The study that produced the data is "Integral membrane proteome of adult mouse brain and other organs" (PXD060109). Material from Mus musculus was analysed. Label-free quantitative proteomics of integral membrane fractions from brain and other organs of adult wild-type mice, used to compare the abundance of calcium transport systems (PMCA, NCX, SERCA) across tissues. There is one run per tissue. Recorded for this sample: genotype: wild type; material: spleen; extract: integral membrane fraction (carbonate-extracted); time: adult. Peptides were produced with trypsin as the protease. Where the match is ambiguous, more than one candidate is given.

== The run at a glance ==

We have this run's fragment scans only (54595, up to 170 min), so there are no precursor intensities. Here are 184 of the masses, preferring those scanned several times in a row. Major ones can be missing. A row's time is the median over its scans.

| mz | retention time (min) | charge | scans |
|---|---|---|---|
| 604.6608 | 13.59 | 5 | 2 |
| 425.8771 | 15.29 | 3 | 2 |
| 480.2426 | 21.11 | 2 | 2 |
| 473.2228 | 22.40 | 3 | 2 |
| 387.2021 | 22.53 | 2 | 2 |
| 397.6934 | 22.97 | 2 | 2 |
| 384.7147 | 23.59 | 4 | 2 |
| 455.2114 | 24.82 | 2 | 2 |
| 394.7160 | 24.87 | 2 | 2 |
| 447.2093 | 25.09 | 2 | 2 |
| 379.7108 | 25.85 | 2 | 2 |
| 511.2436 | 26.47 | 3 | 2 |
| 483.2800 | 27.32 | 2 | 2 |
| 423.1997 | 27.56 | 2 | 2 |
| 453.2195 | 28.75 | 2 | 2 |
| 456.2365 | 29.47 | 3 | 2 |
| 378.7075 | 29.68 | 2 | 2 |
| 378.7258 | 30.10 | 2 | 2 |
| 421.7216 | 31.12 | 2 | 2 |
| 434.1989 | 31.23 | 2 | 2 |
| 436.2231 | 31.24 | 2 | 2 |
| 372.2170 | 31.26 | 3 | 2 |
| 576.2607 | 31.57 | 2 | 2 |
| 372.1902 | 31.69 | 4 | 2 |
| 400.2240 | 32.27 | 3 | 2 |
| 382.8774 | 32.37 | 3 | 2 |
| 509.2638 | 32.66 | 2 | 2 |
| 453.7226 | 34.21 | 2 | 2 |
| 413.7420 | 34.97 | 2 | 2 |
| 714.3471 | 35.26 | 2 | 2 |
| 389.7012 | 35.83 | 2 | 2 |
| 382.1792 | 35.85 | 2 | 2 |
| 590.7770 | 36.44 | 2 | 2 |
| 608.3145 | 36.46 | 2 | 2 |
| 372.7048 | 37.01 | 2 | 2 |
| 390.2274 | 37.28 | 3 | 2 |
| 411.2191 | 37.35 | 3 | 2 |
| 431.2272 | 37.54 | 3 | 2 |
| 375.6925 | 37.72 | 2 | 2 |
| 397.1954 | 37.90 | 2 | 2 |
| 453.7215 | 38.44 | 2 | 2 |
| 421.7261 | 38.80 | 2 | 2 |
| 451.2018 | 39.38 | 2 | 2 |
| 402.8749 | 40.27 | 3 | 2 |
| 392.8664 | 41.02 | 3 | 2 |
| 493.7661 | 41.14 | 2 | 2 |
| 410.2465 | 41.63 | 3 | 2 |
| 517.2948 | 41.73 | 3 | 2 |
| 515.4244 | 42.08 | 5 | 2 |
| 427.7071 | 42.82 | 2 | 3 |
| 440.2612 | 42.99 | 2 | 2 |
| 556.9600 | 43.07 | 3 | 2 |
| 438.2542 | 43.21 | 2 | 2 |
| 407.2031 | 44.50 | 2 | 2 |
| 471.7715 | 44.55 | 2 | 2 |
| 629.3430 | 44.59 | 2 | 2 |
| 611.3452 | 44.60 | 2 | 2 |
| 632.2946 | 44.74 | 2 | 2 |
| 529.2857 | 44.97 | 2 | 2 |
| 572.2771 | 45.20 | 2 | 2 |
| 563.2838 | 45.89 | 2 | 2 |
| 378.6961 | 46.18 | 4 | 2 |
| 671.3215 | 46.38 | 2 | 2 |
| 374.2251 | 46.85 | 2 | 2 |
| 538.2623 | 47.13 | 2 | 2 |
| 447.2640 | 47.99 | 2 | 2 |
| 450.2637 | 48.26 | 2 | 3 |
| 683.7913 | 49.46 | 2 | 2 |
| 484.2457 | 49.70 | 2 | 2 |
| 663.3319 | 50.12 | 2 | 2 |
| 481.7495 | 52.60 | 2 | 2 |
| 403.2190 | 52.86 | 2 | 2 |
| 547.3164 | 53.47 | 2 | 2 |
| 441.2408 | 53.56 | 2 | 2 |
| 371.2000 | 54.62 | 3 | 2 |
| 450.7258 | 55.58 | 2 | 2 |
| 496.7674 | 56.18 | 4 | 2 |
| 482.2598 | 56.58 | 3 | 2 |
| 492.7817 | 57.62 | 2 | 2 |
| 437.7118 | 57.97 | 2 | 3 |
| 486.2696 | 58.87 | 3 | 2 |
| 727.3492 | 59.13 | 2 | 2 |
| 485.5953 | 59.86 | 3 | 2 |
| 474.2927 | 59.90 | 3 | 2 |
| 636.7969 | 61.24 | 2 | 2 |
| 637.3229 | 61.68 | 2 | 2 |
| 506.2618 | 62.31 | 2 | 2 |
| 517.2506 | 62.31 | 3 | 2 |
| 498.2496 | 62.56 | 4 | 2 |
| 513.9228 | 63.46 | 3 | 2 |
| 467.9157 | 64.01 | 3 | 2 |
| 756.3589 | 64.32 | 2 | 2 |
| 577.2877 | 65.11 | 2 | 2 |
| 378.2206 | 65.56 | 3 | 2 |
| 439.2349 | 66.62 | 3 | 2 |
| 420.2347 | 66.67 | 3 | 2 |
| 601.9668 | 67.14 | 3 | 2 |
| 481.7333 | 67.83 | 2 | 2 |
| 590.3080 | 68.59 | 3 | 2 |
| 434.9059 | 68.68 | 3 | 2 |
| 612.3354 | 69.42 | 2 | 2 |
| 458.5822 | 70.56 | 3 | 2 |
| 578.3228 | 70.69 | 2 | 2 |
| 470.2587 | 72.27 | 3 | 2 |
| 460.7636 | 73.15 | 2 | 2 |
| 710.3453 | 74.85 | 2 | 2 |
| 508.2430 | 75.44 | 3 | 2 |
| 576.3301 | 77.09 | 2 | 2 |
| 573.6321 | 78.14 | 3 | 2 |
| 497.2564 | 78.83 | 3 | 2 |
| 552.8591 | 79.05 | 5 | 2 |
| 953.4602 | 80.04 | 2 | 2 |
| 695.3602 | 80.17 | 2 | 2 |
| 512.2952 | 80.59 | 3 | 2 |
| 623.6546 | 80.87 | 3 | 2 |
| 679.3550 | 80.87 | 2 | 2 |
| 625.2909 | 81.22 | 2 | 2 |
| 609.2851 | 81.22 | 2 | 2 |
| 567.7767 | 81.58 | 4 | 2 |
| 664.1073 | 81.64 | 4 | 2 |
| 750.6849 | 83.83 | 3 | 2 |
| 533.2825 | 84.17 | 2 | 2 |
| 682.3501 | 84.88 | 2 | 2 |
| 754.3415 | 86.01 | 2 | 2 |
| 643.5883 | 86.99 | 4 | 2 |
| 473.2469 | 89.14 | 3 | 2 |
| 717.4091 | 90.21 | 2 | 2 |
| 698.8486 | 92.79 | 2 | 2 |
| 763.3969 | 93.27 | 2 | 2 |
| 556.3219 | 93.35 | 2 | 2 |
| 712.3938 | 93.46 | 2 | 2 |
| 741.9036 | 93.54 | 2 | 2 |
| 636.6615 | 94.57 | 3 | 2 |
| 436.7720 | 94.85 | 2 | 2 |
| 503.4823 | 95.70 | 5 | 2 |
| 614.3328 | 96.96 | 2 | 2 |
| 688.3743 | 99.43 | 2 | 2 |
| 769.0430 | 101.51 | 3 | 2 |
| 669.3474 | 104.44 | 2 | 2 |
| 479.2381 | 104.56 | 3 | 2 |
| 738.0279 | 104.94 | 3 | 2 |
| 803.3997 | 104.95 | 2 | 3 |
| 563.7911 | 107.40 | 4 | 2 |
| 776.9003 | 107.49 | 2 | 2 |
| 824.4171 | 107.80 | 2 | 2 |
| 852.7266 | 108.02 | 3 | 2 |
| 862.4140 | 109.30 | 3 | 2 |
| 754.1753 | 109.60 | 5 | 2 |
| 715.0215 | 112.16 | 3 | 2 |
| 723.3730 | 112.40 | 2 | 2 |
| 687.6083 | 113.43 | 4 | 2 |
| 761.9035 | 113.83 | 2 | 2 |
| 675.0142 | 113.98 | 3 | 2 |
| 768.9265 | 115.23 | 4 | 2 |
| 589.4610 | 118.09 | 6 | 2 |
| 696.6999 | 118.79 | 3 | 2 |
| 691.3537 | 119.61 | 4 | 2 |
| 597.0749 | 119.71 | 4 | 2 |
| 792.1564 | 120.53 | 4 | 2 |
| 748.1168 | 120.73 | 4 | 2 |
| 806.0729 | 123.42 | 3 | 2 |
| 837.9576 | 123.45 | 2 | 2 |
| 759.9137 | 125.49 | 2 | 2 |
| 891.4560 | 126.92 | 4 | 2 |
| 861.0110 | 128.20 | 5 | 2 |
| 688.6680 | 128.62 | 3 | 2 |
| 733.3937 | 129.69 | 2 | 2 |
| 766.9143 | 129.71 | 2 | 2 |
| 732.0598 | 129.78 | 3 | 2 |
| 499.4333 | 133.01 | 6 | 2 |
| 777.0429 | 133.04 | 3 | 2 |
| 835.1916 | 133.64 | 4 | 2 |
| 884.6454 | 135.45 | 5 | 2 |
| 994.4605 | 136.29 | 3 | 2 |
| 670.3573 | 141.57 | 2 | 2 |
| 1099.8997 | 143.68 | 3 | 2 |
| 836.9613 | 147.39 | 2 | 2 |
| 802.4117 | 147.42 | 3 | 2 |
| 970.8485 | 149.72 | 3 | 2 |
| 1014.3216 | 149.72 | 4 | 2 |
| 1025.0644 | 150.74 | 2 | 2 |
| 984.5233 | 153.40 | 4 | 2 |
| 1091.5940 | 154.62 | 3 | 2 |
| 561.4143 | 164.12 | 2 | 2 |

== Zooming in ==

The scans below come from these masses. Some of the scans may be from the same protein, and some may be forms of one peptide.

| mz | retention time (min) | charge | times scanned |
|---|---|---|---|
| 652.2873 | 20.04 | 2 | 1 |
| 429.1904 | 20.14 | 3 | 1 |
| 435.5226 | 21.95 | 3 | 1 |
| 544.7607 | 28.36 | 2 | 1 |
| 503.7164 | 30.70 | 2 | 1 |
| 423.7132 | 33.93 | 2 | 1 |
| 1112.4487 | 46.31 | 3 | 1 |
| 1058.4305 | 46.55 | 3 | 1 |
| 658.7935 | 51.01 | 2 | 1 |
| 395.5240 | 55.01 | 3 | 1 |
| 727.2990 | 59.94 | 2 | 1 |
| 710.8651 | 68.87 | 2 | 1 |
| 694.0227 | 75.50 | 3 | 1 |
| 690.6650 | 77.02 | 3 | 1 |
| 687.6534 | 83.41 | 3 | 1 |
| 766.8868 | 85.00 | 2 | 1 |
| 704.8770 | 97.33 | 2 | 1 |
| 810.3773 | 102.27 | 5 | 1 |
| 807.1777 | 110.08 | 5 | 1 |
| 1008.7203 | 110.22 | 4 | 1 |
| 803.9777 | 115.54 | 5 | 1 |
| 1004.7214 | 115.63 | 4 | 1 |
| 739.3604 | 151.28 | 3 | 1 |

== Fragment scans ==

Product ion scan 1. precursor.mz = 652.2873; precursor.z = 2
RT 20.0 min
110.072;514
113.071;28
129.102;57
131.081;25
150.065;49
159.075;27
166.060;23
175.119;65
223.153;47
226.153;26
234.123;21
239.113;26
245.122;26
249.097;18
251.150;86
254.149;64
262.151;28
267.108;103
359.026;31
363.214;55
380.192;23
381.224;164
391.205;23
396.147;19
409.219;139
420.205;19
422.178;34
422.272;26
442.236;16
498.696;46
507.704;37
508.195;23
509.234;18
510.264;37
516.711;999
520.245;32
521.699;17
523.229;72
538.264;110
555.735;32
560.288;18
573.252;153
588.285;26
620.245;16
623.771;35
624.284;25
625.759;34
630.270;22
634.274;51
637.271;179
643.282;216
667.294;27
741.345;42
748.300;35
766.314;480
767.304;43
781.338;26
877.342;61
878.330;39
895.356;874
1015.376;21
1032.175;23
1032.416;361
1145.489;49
Rank 1: GTLHEENTC(+57.02)SR, probability 99%
From: Integrin beta-3 (Itgb3, O54890)
Peak labels: immonium H 110.072, a2 131.081, b2 159.075, y1 175.119, internal LH-CO 223.153, internal HE-CO 239.113, y2-NH3 245.122, internal HE-H2O 249.097, internal LH 251.150, b3-H2O 254.149, y2 262.151, internal HE 267.108, internal LHE 380.192, a4 381.224, b4-H2O 391.205, b4 409.219, y3 422.178, y8-H2O++ 507.704, y8-NH3++ 508.195, internal LHEE 509.234, a5 510.264, y8++ 516.711, b5-H2O 520.245, y4 523.229, b5 538.264, y9++ 573.252, y5-NH3 620.245, y10++ 623.771, y5 637.271, p-H2O++ 643.282, y6-H2O 748.300, y6 766.314, y7-H2O 877.342, y7-NH3 878.330, y7 895.356, y8 1032.416, y9 1145.489

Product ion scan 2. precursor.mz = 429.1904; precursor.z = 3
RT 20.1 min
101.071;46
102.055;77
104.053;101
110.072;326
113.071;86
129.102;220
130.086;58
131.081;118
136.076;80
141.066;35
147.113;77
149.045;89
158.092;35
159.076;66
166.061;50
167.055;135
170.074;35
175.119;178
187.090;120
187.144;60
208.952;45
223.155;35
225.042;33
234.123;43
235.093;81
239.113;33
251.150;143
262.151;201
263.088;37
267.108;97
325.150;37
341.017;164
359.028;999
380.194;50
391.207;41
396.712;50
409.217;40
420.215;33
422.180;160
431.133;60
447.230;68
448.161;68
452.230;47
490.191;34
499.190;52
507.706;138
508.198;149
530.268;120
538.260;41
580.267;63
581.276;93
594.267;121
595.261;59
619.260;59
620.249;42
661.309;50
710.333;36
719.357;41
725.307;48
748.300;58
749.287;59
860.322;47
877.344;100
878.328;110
Rank 1: GTLHEE(-18.01)NTC(+57.02)SR, probability 50%; GTLHEENT(-18.01)C(+57.02)SR, probability 35%
From: Integrin beta-3 (Itgb3, O54890)
Peak labels, assuming the first: immonium E 102.055, immonium H 110.072, a2 131.081, b2-H2O 141.066, y1-NH3 158.092, b2 159.076, y1 175.119, y2 262.151, b6++ 325.150, internal LHE 380.194, b4-H2O 391.207, b4 409.217, y3 422.180, y8-NH3++ 499.190, y8++ 507.706, b5 538.260, y5-H2O 619.260, y5-NH3 620.249, y6 748.300, y7-NH3 860.322, y7 877.344

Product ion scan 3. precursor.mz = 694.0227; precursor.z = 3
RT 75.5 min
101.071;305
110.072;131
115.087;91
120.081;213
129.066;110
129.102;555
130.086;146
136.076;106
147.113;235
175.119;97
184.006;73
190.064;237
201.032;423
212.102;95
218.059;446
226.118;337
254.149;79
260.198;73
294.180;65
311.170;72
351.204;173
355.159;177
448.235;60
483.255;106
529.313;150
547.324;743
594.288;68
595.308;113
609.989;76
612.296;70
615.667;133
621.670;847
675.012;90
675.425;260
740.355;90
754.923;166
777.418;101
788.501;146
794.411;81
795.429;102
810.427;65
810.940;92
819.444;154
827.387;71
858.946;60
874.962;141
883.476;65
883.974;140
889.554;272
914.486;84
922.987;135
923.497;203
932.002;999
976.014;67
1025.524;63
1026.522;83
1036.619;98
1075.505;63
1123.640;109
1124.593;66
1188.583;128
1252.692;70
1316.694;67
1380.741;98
Rank 1: GC(+57.02)PQEKEQSFTIKPVGFK, probability 99%
From: Integrin beta-3 (Itgb3, O54890)
Peak labels: immonium Q 101.071, immonium F 120.081, y1-H2O 129.102, y1-NH3 130.086, y1 147.113, a2 190.064, b2 218.059, internal PQ 226.118, internal PVG 254.149, y2 294.180, y3 351.204, internal PQE 355.159, internal PQEK 483.255, y5 547.324, internal PQEKE 612.296, y16+++ 621.670, y17+++ 675.012, y6 675.425, internal PQEKEQ 740.355, y13++ 754.923, y7 788.501, y14-NH3++ 810.940, y14++ 819.444, y15-NH3++ 874.962, y15++ 883.476, y8 889.554, y16-H2O++ 922.987, y16-NH3++ 923.497, y16++ 932.002, y9 1036.619, y10 1123.640, y12 1380.741

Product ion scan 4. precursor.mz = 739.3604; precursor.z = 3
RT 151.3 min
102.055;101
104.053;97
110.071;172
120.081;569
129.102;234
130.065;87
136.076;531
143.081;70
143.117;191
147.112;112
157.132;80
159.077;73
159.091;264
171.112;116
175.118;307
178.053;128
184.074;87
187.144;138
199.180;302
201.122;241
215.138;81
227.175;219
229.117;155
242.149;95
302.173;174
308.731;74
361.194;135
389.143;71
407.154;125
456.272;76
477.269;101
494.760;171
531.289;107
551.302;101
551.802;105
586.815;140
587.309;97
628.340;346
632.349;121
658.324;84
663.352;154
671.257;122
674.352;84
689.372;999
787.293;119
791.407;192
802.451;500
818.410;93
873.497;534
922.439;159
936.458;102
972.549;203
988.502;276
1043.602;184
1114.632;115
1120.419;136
Rank 1: none found

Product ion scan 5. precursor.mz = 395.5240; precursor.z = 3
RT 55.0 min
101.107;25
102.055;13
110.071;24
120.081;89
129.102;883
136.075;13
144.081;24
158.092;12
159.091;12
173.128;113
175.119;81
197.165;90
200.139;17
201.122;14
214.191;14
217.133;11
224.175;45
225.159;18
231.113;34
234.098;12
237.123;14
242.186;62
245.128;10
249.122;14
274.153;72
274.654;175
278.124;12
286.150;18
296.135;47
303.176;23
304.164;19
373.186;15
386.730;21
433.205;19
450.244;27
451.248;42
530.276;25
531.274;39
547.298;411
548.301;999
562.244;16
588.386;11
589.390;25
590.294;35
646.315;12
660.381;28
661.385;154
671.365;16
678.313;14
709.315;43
Rank 1: EFAKFEEER, probability 90%
From: Integrin beta-3 (Itgb3, O54890)
Peak labels: immonium K 101.107, a1 102.055, immonium F 120.081, y1-NH3 158.092, y1 175.119, a2 249.122, y2-H2O 286.150, y2 304.164, y3 433.205, y4 562.244, y5 709.315

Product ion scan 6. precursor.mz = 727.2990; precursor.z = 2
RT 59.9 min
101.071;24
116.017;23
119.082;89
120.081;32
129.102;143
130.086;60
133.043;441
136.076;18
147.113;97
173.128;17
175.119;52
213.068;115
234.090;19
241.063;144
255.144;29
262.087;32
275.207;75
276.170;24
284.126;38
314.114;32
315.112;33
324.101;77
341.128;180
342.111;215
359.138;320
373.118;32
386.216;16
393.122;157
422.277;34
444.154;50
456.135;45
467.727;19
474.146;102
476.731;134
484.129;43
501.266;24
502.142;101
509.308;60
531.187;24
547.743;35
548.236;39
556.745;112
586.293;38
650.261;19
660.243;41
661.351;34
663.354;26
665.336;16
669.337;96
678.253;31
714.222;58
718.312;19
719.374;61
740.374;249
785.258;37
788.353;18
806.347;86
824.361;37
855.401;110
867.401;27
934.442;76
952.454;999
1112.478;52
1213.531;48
Rank 1: C(+39.99)PTC(+57.02)PDAC(+57.02)SFKK, probability 75%
From: Integrin beta-3 (Itgb3, O54890), if the peptide is right
Peak labels: a1 116.017, immonium F 120.081, y1-H2O 129.102, y1-NH3 130.086, immonium C(cam) 133.043, y1 147.113, a2 213.068, internal TC(+57.02)-CO 234.090, b2 241.063, internal TC(+57.02) 262.087, y2 275.207, internal FK 276.170, internal PDA 284.126, a3 314.114, b3-H2O 324.101, internal PTC(+57.02)-H2O 341.128, b3 342.111, internal PTC(+57.02) 359.138, internal C(+57.02)PD 373.118, y3 422.277, internal C(+57.02)PDA 444.154, y8-H2O++ 467.727, a4 474.146, y8++ 476.731, b4-H2O 484.129, b4 502.142, y4 509.308, internal PDAC(+57.02)S 531.187, y9-H2O++ 547.743, y9-NH3++ 548.236, y9++ 556.745, y5 669.337, internal PDAC(+57.02)SF 678.253, b6 714.222, y6 740.374, b7 785.258, y7 855.401, y8-H2O 934.442, y8 952.454, y9 1112.478, y10 1213.531

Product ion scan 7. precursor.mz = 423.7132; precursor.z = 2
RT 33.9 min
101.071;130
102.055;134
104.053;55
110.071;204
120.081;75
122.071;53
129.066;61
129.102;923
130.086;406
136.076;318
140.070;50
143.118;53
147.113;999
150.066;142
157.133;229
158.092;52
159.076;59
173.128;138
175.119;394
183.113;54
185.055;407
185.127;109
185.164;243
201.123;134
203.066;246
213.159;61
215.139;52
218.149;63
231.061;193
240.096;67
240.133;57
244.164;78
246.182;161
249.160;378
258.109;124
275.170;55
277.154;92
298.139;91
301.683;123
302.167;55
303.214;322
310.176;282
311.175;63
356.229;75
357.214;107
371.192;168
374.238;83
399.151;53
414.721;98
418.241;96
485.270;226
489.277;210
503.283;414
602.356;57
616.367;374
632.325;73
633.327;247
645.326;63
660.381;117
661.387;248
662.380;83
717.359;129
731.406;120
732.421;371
Rank 1: DDIEQVK, probability 99%
From: Integrin beta-3 (Itgb3, O54890)
Peak labels: immonium Q 101.071, immonium E 102.055, y1-H2O 129.102, y1-NH3 130.086, y1 147.113, a2 203.066, b2 231.061, y2 246.182, y3-H2O 356.229, y3-NH3 357.214, internal IEQ 371.192, y3 374.238, y4-H2O 485.270, y4 503.283, y5 616.367

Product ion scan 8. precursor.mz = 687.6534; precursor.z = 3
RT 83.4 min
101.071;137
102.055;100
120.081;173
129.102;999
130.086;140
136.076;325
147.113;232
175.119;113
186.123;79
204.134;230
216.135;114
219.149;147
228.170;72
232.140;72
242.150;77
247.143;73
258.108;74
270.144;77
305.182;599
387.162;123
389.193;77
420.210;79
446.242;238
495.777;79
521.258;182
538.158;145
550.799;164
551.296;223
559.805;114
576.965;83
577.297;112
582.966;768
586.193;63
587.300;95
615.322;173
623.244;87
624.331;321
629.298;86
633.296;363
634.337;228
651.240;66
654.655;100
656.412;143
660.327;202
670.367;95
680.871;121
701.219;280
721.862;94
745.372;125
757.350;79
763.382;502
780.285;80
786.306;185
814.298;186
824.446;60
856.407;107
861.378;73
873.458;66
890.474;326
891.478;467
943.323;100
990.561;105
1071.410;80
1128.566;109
Rank 1: YC(+47.98)RDDIEQVKELTDTGK, probability 85%
From: Integrin beta-3 (Itgb3, O54890)
Peak labels: immonium Q 101.071, immonium E 102.055, y1-H2O 129.102, y1-NH3 130.086, immonium Y 136.076, y1 147.113, y2-H2O 186.123, y2 204.134, internal VK 228.170, internal EQ 258.108, y3 305.182, internal RDD 387.162, y4 420.210, y8++ 446.242, y9++ 495.777, y5 521.258, internal C(+47.98)RDD 538.158, y10-H2O++ 550.799, y10-NH3++ 551.296, y10++ 559.805, y15+++ 582.966, b4 586.193, y11-H2O++ 615.322, y11++ 624.331, y16+++ 633.296, y6 634.337, y12++ 680.871, b5 701.219, y7-H2O 745.372, y7 763.382, a6 786.306, b6 814.298, y8-H2O 873.458, y8 891.478, b8 1071.410

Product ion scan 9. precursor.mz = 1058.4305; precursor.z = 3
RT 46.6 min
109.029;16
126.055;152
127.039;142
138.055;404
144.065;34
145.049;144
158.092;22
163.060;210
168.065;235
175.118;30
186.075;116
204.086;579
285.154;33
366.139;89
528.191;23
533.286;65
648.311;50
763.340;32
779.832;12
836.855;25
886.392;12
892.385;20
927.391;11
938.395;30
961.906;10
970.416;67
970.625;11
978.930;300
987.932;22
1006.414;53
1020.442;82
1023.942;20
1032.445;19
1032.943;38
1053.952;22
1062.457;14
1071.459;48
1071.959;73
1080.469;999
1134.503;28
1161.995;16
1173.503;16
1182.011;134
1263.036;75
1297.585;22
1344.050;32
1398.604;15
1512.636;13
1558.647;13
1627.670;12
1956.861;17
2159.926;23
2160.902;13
Rank 1: NAVN(+1216.42)C(+57.02)TYKNEDDC(+57.02)VVR, probability 90%
From: Integrin beta-3 (Itgb3, O54890)
Peak labels: HexNAc fragment 138.055, HexNAc fragment 144.065, a2 158.092, HexNAc-2H2O 168.065, y1 175.118, HexNAc-H2O 186.075, HexNAc 204.086, b3 285.154, HexHexNAc 366.139, Hex2HexNAc 528.191, y4 533.286, y5 648.311, y6 763.340, y12++ 779.832, y13++ 836.855, y14++ 886.392, y7 892.385, Y0++ 978.930, y8 1006.414, Y1++ 1080.469, y9 1134.503, Y2++ 1182.011, Y3++ 1263.036, y10 1297.585, Y4++ 1344.050, y11 1398.604, y12 1558.647, Y0 1956.861, Y1 2159.926

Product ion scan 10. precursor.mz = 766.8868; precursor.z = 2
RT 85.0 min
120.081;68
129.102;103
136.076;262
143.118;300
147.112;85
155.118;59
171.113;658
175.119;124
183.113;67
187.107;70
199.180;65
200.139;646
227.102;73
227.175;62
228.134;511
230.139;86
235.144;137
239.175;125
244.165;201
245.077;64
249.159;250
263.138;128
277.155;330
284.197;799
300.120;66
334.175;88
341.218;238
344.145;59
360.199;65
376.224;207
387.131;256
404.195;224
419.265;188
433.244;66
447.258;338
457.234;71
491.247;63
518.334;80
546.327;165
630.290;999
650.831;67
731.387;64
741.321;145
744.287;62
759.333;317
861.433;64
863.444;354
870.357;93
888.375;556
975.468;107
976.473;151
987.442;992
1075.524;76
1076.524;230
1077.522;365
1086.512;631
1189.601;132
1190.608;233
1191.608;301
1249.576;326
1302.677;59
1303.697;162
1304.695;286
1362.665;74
Rank 1: AVLYVVEEPEC(+57.02)PK, probability 99%
From: Integrin beta-3 (Itgb3, O54890)
Peak labels: y1-H2O 129.102, immonium Y 136.076, a2 143.118, y1 147.112, b2 171.113, internal EP 227.102, internal YV-CO 235.144, y2 244.165, internal LY-CO 249.159, internal YV 263.138, internal LY 277.155, b3 284.197, internal VLY 376.224, internal PEC(+57.02) 387.131, y3 404.195, a4 419.265, b4 447.258, internal YVVE 491.247, a5 518.334, b5 546.327, y5 630.290, y6-H2O 741.321, y6 759.333, y7-H2O 870.357, y7 888.375, y8 987.442, y9 1086.512, y10 1249.576, y11 1362.665

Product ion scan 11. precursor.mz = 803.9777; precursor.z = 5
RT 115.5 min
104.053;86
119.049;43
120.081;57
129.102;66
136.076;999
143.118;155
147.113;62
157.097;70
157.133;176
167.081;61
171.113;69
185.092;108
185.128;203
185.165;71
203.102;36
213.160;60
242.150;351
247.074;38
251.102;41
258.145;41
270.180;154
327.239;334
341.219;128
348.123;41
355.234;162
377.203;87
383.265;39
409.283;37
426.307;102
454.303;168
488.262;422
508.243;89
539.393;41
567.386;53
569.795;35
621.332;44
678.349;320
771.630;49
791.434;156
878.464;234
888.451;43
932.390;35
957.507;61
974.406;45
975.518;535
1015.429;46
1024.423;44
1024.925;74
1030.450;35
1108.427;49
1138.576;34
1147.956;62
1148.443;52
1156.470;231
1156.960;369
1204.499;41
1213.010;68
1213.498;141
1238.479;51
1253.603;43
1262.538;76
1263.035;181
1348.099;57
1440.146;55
Rank 1: LAGIVLPNDGHC(+57.02)HIGTDNHYSASTTMDYPSLGLMTEK, probability 90%
From: Integrin beta-3 (Itgb3, O54890)
Peak labels: immonium M 104.053, y1-H2O 129.102, immonium Y 136.076, internal GI-CO 143.118, y1 147.113, internal PS-CO 157.097, a2 157.133, internal PS-H2O 167.081, internal GI 171.113, internal PS 185.092, b2 185.128, internal IV-CO 185.165, internal TT 203.102, internal IV 213.160, b3 242.150, internal MD 247.074, internal YS 251.102, y2-H2O 258.145, internal GIV 270.180, a4 327.239, internal AGIV 341.219, internal TMD 348.123, b4 355.234, y3 377.203, internal GIVL 383.265, a5 426.307, b5 454.303, y9++ 488.262, y4 508.243, a6 539.393, b6 567.386, y10++ 569.795, y5 621.332, y6 678.349, y7 791.434, y8 878.464, y9-H2O 957.507, y9 975.518, y10 1138.576, y11 1253.603

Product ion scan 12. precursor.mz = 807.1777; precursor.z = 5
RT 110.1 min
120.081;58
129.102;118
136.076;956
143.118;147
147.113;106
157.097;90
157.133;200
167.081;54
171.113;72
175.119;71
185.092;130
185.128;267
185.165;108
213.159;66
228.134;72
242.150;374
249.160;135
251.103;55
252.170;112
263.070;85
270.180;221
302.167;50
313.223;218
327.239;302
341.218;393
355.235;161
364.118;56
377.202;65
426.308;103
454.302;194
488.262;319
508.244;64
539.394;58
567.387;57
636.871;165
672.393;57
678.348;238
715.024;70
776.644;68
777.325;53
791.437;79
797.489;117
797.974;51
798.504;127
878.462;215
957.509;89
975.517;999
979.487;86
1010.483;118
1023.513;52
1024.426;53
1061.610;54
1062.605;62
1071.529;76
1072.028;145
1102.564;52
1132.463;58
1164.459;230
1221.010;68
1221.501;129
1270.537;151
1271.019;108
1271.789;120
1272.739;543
Against scan 11, this peptide measures about 16.00 Da heavier. Shared peaks include scan 11's y1, y3, y4, y6, y7, y8, y9 and y9++.
Rank 1: LAGIVLPNDGHC(+57.02)HIGTDNHYSASTTM(+15.99)DYPSLGLMTEK, probability 90%
From: Integrin beta-3 (Itgb3, O54890)
Peak labels: y1-H2O 129.102, immonium Y 136.076, internal GI-CO 143.118, y1 147.113, internal PS-CO 157.097, a2 157.133, internal PS-H2O 167.081, internal GI 171.113, internal PS 185.092, b2 185.128, internal IV-CO 185.165, internal IV 213.159, b3 242.150, internal YS 251.103, internal M(+15.99)D 263.070, internal GIV 270.180, a4 327.239, internal AGIV 341.218, b4 355.235, internal TM(+15.99)D 364.118, y3 377.202, a5 426.308, b5 454.302, y9++ 488.262, y4 508.244, a6 539.394, b6 567.387, y6 678.348, y7 791.437, y8 878.462, y9-H2O 957.509, y9 975.517

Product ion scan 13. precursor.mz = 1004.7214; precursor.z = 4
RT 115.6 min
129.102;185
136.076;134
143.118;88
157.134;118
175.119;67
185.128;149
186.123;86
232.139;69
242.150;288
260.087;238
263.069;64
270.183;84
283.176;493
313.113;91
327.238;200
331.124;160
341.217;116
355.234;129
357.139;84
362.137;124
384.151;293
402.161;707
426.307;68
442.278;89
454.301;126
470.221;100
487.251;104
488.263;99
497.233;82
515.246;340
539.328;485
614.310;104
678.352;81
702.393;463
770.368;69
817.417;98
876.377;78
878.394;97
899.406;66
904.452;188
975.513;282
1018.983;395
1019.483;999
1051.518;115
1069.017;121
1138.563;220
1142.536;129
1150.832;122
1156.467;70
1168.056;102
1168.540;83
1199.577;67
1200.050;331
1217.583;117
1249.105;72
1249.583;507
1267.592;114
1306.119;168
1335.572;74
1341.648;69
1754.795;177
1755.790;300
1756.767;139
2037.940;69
Same neutral mass as scan 11, in a different charge state and at about the same time. Shared peaks include scan 11's b2, b3, b4, b5, y6, y9, y9++ and y10.
Rank 1: LAGIVLPNDGHC(+57.02)HIGTDNHYSASTTMDYPSLGLMTEK, probability 60%
From: Integrin beta-3 (Itgb3, O54890), if the peptide is right
Peak labels: y1-H2O 129.102, immonium Y 136.076, a2 157.134, b2 185.128, b3 242.150, a4 327.238, b4 355.234, a5 426.307, b5 454.301, y9++ 488.263, y6 678.352, y9 975.513, y10 1138.563, b33++ 1754.795
Likely co-fragmented peptide: SGDAAIVDM(+15.99)VPGKPMC(+57.02)VESFSDYPPLGR/3 at m/z 1004.47, with y1 175.119, y2 232.139, b3 260.087, b4 331.124, b5 402.161, y4 442.278, b6 515.246, y5 539.328, b7 614.310, y6 702.393, y7 817.417, b9 876.377, y8 904.452, y9 1051.518, y11 1267.592

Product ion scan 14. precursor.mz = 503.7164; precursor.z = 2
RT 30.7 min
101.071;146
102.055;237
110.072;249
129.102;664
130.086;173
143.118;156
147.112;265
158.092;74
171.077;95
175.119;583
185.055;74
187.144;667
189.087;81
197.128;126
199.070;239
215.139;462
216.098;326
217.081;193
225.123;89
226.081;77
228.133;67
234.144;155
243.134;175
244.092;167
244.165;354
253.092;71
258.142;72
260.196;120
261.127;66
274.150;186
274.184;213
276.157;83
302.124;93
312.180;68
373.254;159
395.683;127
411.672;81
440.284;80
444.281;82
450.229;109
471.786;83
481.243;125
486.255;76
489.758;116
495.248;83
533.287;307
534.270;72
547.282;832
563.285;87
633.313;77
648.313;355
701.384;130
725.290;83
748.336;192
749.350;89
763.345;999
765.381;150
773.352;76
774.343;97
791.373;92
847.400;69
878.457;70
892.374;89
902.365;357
Rank 1: NEDDC(+57.02)VVR, probability 99%
From: Integrin beta-3 (Itgb3, O54890)
Peak labels: immonium E 102.055, y1-NH3 158.092, y1 175.119, a2 216.098, b2-H2O 226.081, b2 244.092, y2 274.184, y3 373.254, y4 533.287, y5 648.313, y6 763.345, y7 892.374

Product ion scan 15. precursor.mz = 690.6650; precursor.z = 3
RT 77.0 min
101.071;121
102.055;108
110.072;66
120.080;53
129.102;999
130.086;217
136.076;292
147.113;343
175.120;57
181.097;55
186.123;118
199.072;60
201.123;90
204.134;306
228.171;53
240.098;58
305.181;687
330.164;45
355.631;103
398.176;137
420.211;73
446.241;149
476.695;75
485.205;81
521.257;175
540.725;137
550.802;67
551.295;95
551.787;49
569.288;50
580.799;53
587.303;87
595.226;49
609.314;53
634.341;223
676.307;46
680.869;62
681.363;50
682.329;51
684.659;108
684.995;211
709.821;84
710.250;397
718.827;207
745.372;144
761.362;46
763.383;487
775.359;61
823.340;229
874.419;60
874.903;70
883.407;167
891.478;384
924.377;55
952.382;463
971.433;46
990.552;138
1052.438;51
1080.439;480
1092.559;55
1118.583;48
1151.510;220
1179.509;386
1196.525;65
Against scan 8, the neutral mass is about 9.03 Da heavier. Recurring here: scan 8's y3, y4, y5, y6, y7, y8, y8++ and y12++. Shifted by that mass: scan 8's b4 to 595.226, b5 to 710.250, b6 to 823.340, b8 to 1080.439.
Rank 1: YC(+57.02)RDDIEQVKELTDTGK, probability 99%
From: Integrin beta-3 (Itgb3, O54890)
Peak labels: immonium Q 101.071, immonium E 102.055, y1-H2O 129.102, y1-NH3 130.086, immonium Y 136.076, y1 147.113, y2-H2O 186.123, y2 204.134, internal VK 228.171, y3 305.181, internal LTD 330.164, b5++ 355.631, y4 420.211, y8++ 446.241, b7++ 476.695, y5 521.257, b8++ 540.725, y10-H2O++ 550.802, y10-NH3++ 551.295, b4 595.226, y6 634.341, y12++ 680.869, p-H2O+++ 684.659, p-NH3+++ 684.995, b11-H2O++ 709.821, b5 710.250, b11++ 718.827, y7-H2O 745.372, y7 763.383, b6 823.340, b14++ 883.407, y8 891.478, b7 952.382, y9 990.552, b8 1080.439, a9 1151.510, b9 1179.509

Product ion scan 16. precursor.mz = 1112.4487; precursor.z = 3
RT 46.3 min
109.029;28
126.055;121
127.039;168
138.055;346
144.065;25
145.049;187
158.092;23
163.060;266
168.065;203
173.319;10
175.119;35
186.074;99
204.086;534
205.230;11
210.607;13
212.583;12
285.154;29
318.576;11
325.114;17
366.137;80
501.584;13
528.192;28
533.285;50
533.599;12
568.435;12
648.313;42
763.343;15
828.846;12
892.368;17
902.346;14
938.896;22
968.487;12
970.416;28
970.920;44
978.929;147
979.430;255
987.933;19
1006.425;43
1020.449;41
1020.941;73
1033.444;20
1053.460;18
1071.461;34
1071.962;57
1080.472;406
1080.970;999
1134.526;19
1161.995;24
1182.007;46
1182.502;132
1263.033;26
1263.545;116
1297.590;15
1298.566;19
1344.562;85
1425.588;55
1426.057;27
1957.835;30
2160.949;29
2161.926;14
Rank 1: NAVN(+1378.48)C(+57.02)TYKNEDDC(+57.02)VVR, probability 90%
From: Integrin beta-3 (Itgb3, O54890)
Peak labels: HexNAc fragment 138.055, HexNAc fragment 144.065, a2 158.092, HexNAc-2H2O 168.065, y1 175.119, HexNAc-H2O 186.074, HexNAc 204.086, b3 285.154, HexHexNAc 366.137, Hex2HexNAc 528.192, y4 533.285, y5 648.313, y6 763.343, y7 892.368, Y0++ 978.929, Y0++ M+1 979.430, y8 1006.425, Y1++ 1080.472, Y1++ M+1 1080.970, y9 1134.526, Y2++ 1182.007, Y3++ 1263.033, y10 1297.590

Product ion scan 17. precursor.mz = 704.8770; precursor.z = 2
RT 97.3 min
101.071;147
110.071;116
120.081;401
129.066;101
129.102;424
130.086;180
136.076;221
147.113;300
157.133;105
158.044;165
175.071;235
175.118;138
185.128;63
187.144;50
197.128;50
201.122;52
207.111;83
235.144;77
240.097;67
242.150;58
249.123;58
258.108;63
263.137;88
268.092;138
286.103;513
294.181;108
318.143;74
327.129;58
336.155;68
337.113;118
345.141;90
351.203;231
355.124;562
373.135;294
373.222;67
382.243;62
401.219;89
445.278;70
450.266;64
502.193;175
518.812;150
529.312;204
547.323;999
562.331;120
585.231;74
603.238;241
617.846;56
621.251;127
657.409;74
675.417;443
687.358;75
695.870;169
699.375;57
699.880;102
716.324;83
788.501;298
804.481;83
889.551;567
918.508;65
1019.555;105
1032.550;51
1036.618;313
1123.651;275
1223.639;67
Relative to scan 3, the neutral mass is about 671.31 Da lighter. Recurring here: scan 3's y2, y3, y5, y6, y7, y8, y9 and y10.
Rank 1: (+27.99)-EQSFTIKPVGFK, probability 90%
From: Integrin beta-3 (Itgb3, O54890)
Peak labels: immonium Q 101.071, immonium F 120.081, y1-H2O 129.102, y1-NH3 130.086, y1 147.113, b1 158.044, internal PV 197.128, internal FT 249.123, a2 258.108, b2-H2O 268.092, b2 286.103, y2 294.181, internal SFT-H2O 318.143, internal SFT 336.155, a3 345.141, y3 351.203, b3-H2O 355.124, b3 373.135, internal KPVG 382.243, internal PVGF 401.219, y8++ 445.278, y4 450.266, b4-H2O 502.193, y9++ 518.812, y5 547.323, y10++ 562.331, b5-H2O 603.238, y11-NH3++ 617.846, b5 621.251, y6 675.417, p-H2O++ 695.870, b6-H2O 716.324, y7 788.501, y8 889.551, y9 1036.618, y10 1123.651

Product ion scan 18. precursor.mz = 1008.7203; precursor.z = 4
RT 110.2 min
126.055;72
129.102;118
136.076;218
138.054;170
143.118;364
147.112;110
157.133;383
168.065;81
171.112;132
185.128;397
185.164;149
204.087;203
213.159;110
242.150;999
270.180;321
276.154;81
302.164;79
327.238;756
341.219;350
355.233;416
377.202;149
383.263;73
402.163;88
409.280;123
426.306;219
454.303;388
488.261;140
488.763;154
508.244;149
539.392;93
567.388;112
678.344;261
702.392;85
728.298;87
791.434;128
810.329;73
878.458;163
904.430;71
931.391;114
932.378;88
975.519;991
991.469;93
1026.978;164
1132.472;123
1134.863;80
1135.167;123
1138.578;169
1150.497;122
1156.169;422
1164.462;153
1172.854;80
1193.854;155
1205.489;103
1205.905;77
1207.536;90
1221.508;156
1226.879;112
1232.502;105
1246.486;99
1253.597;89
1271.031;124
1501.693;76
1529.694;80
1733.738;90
Same neutral mass as scan 12, in a different charge state and at about the same time. The peaks in common include that scan's y1, y3, y4, y6, y7, y8, y9 and y9++.
Rank 1: LAGIVLPNDGHC(+57.02)HIGTDNHYSASTTM(+15.99)DYPSLGLMTEK, probability 90%
From: Integrin beta-3 (Itgb3, O54890)
Peak labels: y1-H2O 129.102, immonium Y 136.076, internal GI-CO 143.118, y1 147.112, a2 157.133, internal GI 171.112, b2 185.128, internal IV-CO 185.164, internal IV 213.159, b3 242.150, internal GIV 270.180, y2 276.154, y5-H2O++ 302.164, a4 327.238, internal AGIV 341.219, b4 355.233, y3 377.202, internal GIVL 383.263, a5 426.306, b5 454.303, y9++ 488.261, y9++ M+1 488.763, y4 508.244, a6 539.392, b6 567.388, y6 678.344, y7 791.434, y8 878.458, y9 975.519, y10 1138.578, y11 1253.597, y13 1501.693

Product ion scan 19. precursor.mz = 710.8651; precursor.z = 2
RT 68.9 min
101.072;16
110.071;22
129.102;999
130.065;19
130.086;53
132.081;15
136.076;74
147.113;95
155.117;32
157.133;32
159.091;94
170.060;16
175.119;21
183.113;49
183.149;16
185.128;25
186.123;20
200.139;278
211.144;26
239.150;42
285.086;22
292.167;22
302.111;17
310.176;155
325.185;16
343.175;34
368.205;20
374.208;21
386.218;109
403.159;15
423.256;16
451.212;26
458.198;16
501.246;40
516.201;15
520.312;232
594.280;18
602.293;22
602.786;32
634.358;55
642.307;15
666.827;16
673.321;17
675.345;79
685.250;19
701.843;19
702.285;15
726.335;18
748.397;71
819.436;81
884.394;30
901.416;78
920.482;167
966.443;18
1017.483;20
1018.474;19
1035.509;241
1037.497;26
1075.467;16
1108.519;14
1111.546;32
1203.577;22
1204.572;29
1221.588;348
Rank 1: AKWDTANNPLYK, probability 99%
From: Integrin beta-3 (Itgb3, O54890)
Peak labels: y1-H2O 129.102, y1-NH3 130.086, immonium Y 136.076, y1 147.113, immonium W 159.091, b2-NH3 183.113, internal PL-CO 183.149, b2 200.139, internal PL 211.144, y2-H2O 292.167, internal WD 302.111, y2 310.176, internal NPL 325.185, b3-H2O 368.205, internal PLY 374.208, b3 386.218, internal WDT 403.159, y3 423.256, b8++ 451.212, b4 501.246, y4 520.312, b5 602.293, y10-NH3++ 602.786, y5 634.358, y11-NH3++ 666.827, y11++ 675.345, y6 748.397, y7 819.436, b8-NH3 884.394, b8 901.416, y8 920.482, y9-NH3 1018.474, y9 1035.509, b10 1111.546, y10-H2O 1203.577, y10-NH3 1204.572, y10 1221.588

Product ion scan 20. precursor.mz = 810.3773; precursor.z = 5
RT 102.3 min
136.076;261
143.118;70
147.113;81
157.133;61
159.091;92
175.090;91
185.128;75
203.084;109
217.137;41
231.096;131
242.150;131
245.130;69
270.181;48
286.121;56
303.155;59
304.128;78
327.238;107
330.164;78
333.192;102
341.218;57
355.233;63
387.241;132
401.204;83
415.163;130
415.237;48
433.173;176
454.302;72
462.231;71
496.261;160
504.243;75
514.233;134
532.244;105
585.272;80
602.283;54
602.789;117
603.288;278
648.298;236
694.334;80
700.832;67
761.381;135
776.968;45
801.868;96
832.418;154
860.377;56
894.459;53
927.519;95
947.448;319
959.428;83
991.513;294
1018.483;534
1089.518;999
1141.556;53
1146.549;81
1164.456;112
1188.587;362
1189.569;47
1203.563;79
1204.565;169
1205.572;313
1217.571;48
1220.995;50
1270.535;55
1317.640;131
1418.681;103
Compared with scan 12, this peptide measures about 16.00 Da heavier. Shared peaks include scan 12's b2, b3, b4, b5 and y1. Moved by the same mass, divided by the ion's charge: scan 12's y6 to 694.334, y8 to 894.459, y9 to 991.513, y9++ to 496.261.
Rank 1: LAGIVLPNDGHC(+57.02)HIGTDNHYSASTTM(+15.99)DYPSLGLM(+15.99)TEK, probability 90%
From: Integrin beta-3 (Itgb3, O54890)
Peak labels: immonium Y 136.076, y1 147.113, a2 157.133, b2 185.128, b3 242.150, a4 327.238, b4 355.233, b5 454.302, b13+++ 462.231, y9++ 496.261, y6 694.334, y8 894.459, y9-CH4SO 927.519, y9 991.513

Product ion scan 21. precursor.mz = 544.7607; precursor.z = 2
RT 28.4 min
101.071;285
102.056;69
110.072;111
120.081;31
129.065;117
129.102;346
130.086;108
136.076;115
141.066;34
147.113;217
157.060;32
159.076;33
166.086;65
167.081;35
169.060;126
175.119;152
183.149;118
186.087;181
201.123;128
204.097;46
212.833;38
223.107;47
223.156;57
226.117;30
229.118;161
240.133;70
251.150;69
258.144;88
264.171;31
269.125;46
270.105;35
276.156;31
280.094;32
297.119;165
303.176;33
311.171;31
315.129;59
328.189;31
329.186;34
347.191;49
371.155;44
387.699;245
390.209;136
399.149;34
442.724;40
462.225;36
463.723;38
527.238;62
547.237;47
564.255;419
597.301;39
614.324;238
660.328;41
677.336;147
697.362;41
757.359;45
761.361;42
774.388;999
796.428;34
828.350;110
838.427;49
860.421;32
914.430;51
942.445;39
Rank 1: EGQPIC(+71.04)SQR, probability 90%
From: Integrin beta-3 (Itgb3, O54890)
Peak labels: immonium Q 101.071, a1 102.056, a2 159.076, b2-H2O 169.060, y1 175.119, internal GQ 186.087, internal QP 226.117, b3-H2O 297.119, y2 303.176, b3 315.129, y6++ 387.699, y3 390.209, y7-H2O++ 442.724, y4 564.255, y5 677.336, y6-NH3 757.359, y6 774.388, y8-NH3 942.445

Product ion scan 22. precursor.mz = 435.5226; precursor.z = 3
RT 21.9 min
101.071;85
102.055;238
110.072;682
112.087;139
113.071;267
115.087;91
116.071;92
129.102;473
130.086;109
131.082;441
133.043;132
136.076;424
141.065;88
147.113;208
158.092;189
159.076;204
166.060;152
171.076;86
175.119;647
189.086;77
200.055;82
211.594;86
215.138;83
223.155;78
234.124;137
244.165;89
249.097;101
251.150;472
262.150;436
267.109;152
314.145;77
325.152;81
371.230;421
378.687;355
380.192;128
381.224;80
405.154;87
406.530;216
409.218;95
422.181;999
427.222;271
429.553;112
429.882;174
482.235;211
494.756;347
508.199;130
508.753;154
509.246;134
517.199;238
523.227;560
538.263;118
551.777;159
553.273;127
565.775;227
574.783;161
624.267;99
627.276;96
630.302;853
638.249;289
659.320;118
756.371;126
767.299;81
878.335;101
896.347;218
Relative to scan 1, this peptide measures about 0.99 Da heavier. The peaks in common include that scan's b2, b4, b5, y1, y2, y3 and y4. Shifted by that mass, divided by the ion's charge: that scan's y5 to 638.249, y6 to 767.299, y7 to 896.347, y8++ to 517.199, y10++ to 624.267.
Rank 1: GTLHEEN(+0.98)TC(+57.02)SR, probability 99%
From: Integrin beta-3 (Itgb3, O54890)
Peak labels: immonium E 102.055, immonium H 110.072, immonium R-NH3 112.087, a2 131.082, immonium C(cam) 133.043, b2-H2O 141.065, y1-NH3 158.092, b2 159.076, y1 175.119, y3++ 211.594, internal TL 215.138, internal LH-CO 223.155, a3 244.165, internal HE-H2O 249.097, internal LH 251.150, y2 262.150, internal HE 267.109, b6-H2O++ 325.152, internal LHE 380.192, a4 381.224, y3-NH3 405.154, b4 409.218, y3 422.181, y8-H2O++ 508.199, y8++ 517.199, y4 523.227, b5 538.263, y10++ 624.267, y5 638.249, y6 767.299, y7-H2O 878.335, y7 896.347

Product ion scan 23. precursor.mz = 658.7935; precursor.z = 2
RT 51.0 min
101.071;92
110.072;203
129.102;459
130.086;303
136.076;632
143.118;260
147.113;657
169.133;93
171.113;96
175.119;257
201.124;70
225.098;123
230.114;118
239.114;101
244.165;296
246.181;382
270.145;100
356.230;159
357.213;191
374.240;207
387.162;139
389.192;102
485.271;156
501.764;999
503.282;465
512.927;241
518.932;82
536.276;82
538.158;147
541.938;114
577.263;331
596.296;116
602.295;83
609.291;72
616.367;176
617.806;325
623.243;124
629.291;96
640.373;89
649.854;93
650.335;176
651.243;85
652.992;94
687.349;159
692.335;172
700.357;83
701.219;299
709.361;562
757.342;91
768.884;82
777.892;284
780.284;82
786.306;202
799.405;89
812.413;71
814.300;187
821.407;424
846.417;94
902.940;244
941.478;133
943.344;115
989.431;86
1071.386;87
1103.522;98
Compared with scan 8, this peptide measures about 744.37 Da lighter. Shared peaks include scan 8's b5, b6 and y1.
Rank 1: YC(+47.98)RDDIEQVK, probability 85%
From: Integrin beta-3 (Itgb3, O54890)
Peak labels: immonium Q 101.071, y1-H2O 129.102, y1-NH3 130.086, immonium Y 136.076, y1 147.113, y2 246.181, y3-H2O 356.230, y3-NH3 357.213, y3 374.240, internal RDD 387.162, y4-H2O 485.271, y8++ 501.764, y4 503.282, internal C(+47.98)RDD 538.158, y9++ 577.263, y5 616.367, b5 701.219, a6 786.306, b6 814.300, y7 846.417, b7 943.344

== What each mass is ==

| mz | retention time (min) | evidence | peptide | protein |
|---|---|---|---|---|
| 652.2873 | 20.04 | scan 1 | GTLHEENTC(+57.02)SR | Itgb3 |
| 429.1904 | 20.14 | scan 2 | GTLHEE(-18.01)NTC(+57.02)SR (site uncertain) | Itgb3 |
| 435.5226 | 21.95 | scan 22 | GTLHEEN(+0.98)TC(+57.02)SR | Itgb3 |
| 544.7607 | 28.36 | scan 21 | EGQPIC(+71.04)SQR | Itgb3 |
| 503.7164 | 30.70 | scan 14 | NEDDC(+57.02)VVR | Itgb3 |
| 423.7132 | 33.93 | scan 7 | DDIEQVK | Itgb3 |
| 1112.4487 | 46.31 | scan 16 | NAVN(+1378.48)C(+57.02)TYKNEDDC(+57.02)VVR | Itgb3 |
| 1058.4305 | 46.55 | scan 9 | NAVN(+1216.42)C(+57.02)TYKNEDDC(+57.02)VVR | Itgb3 |
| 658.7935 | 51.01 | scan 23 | YC(+47.98)RDDIEQVK | Itgb3 |
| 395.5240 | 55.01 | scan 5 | EFAKFEEER | Itgb3 |
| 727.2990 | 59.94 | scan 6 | C(+39.99)PTC(+57.02)PDAC(+57.02)SFKK (uncertain) | Itgb3, if the peptide is right |
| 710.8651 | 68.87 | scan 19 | AKWDTANNPLYK | Itgb3 |
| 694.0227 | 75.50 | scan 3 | GC(+57.02)PQEKEQSFTIKPVGFK | Itgb3 |
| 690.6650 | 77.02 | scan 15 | YC(+57.02)RDDIEQVKELTDTGK | Itgb3 |
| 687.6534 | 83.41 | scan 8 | YC(+47.98)RDDIEQVKELTDTGK | Itgb3 |
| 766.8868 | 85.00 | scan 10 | AVLYVVEEPEC(+57.02)PK | Itgb3 |
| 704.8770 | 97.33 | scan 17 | (+27.99)-EQSFTIKPVGFK | Itgb3 |
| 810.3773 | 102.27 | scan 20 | LAGIVLPNDGHC(+57.02)HIGTDNHYSASTTM(+15.99)DYPSLGLM(+15.99)TEK | Itgb3 |
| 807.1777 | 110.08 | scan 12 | LAGIVLPNDGHC(+57.02)HIGTDNHYSASTTM(+15.99)DYPSLGLMTEK | Itgb3 |
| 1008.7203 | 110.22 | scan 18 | LAGIVLPNDGHC(+57.02)HIGTDNHYSASTTM(+15.99)DYPSLGLMTEK | Itgb3 |
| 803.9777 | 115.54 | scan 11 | LAGIVLPNDGHC(+57.02)HIGTDNHYSASTTMDYPSLGLMTEK | Itgb3 |
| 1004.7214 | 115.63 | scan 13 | LAGIVLPNDGHC(+57.02)HIGTDNHYSASTTMDYPSLGLMTEK (uncertain) | Itgb3, if the peptide is right |
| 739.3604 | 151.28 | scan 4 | not assigned | - |

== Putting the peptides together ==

- Scans 1, 2, 3, 5, 7, 8, 9, 10, 11, 12, 14, 15, 16, 17, 18, 19, 20, 21, 22 and 23: 13 peptides of Integrin beta-3 (Itgb3, O54890). These scans cover residues 287-323, 430-447, 515-523, 648-691, 702-714, 751-759 and 762-773 of its 787 residues. Scans 6 and 13 may belong here too.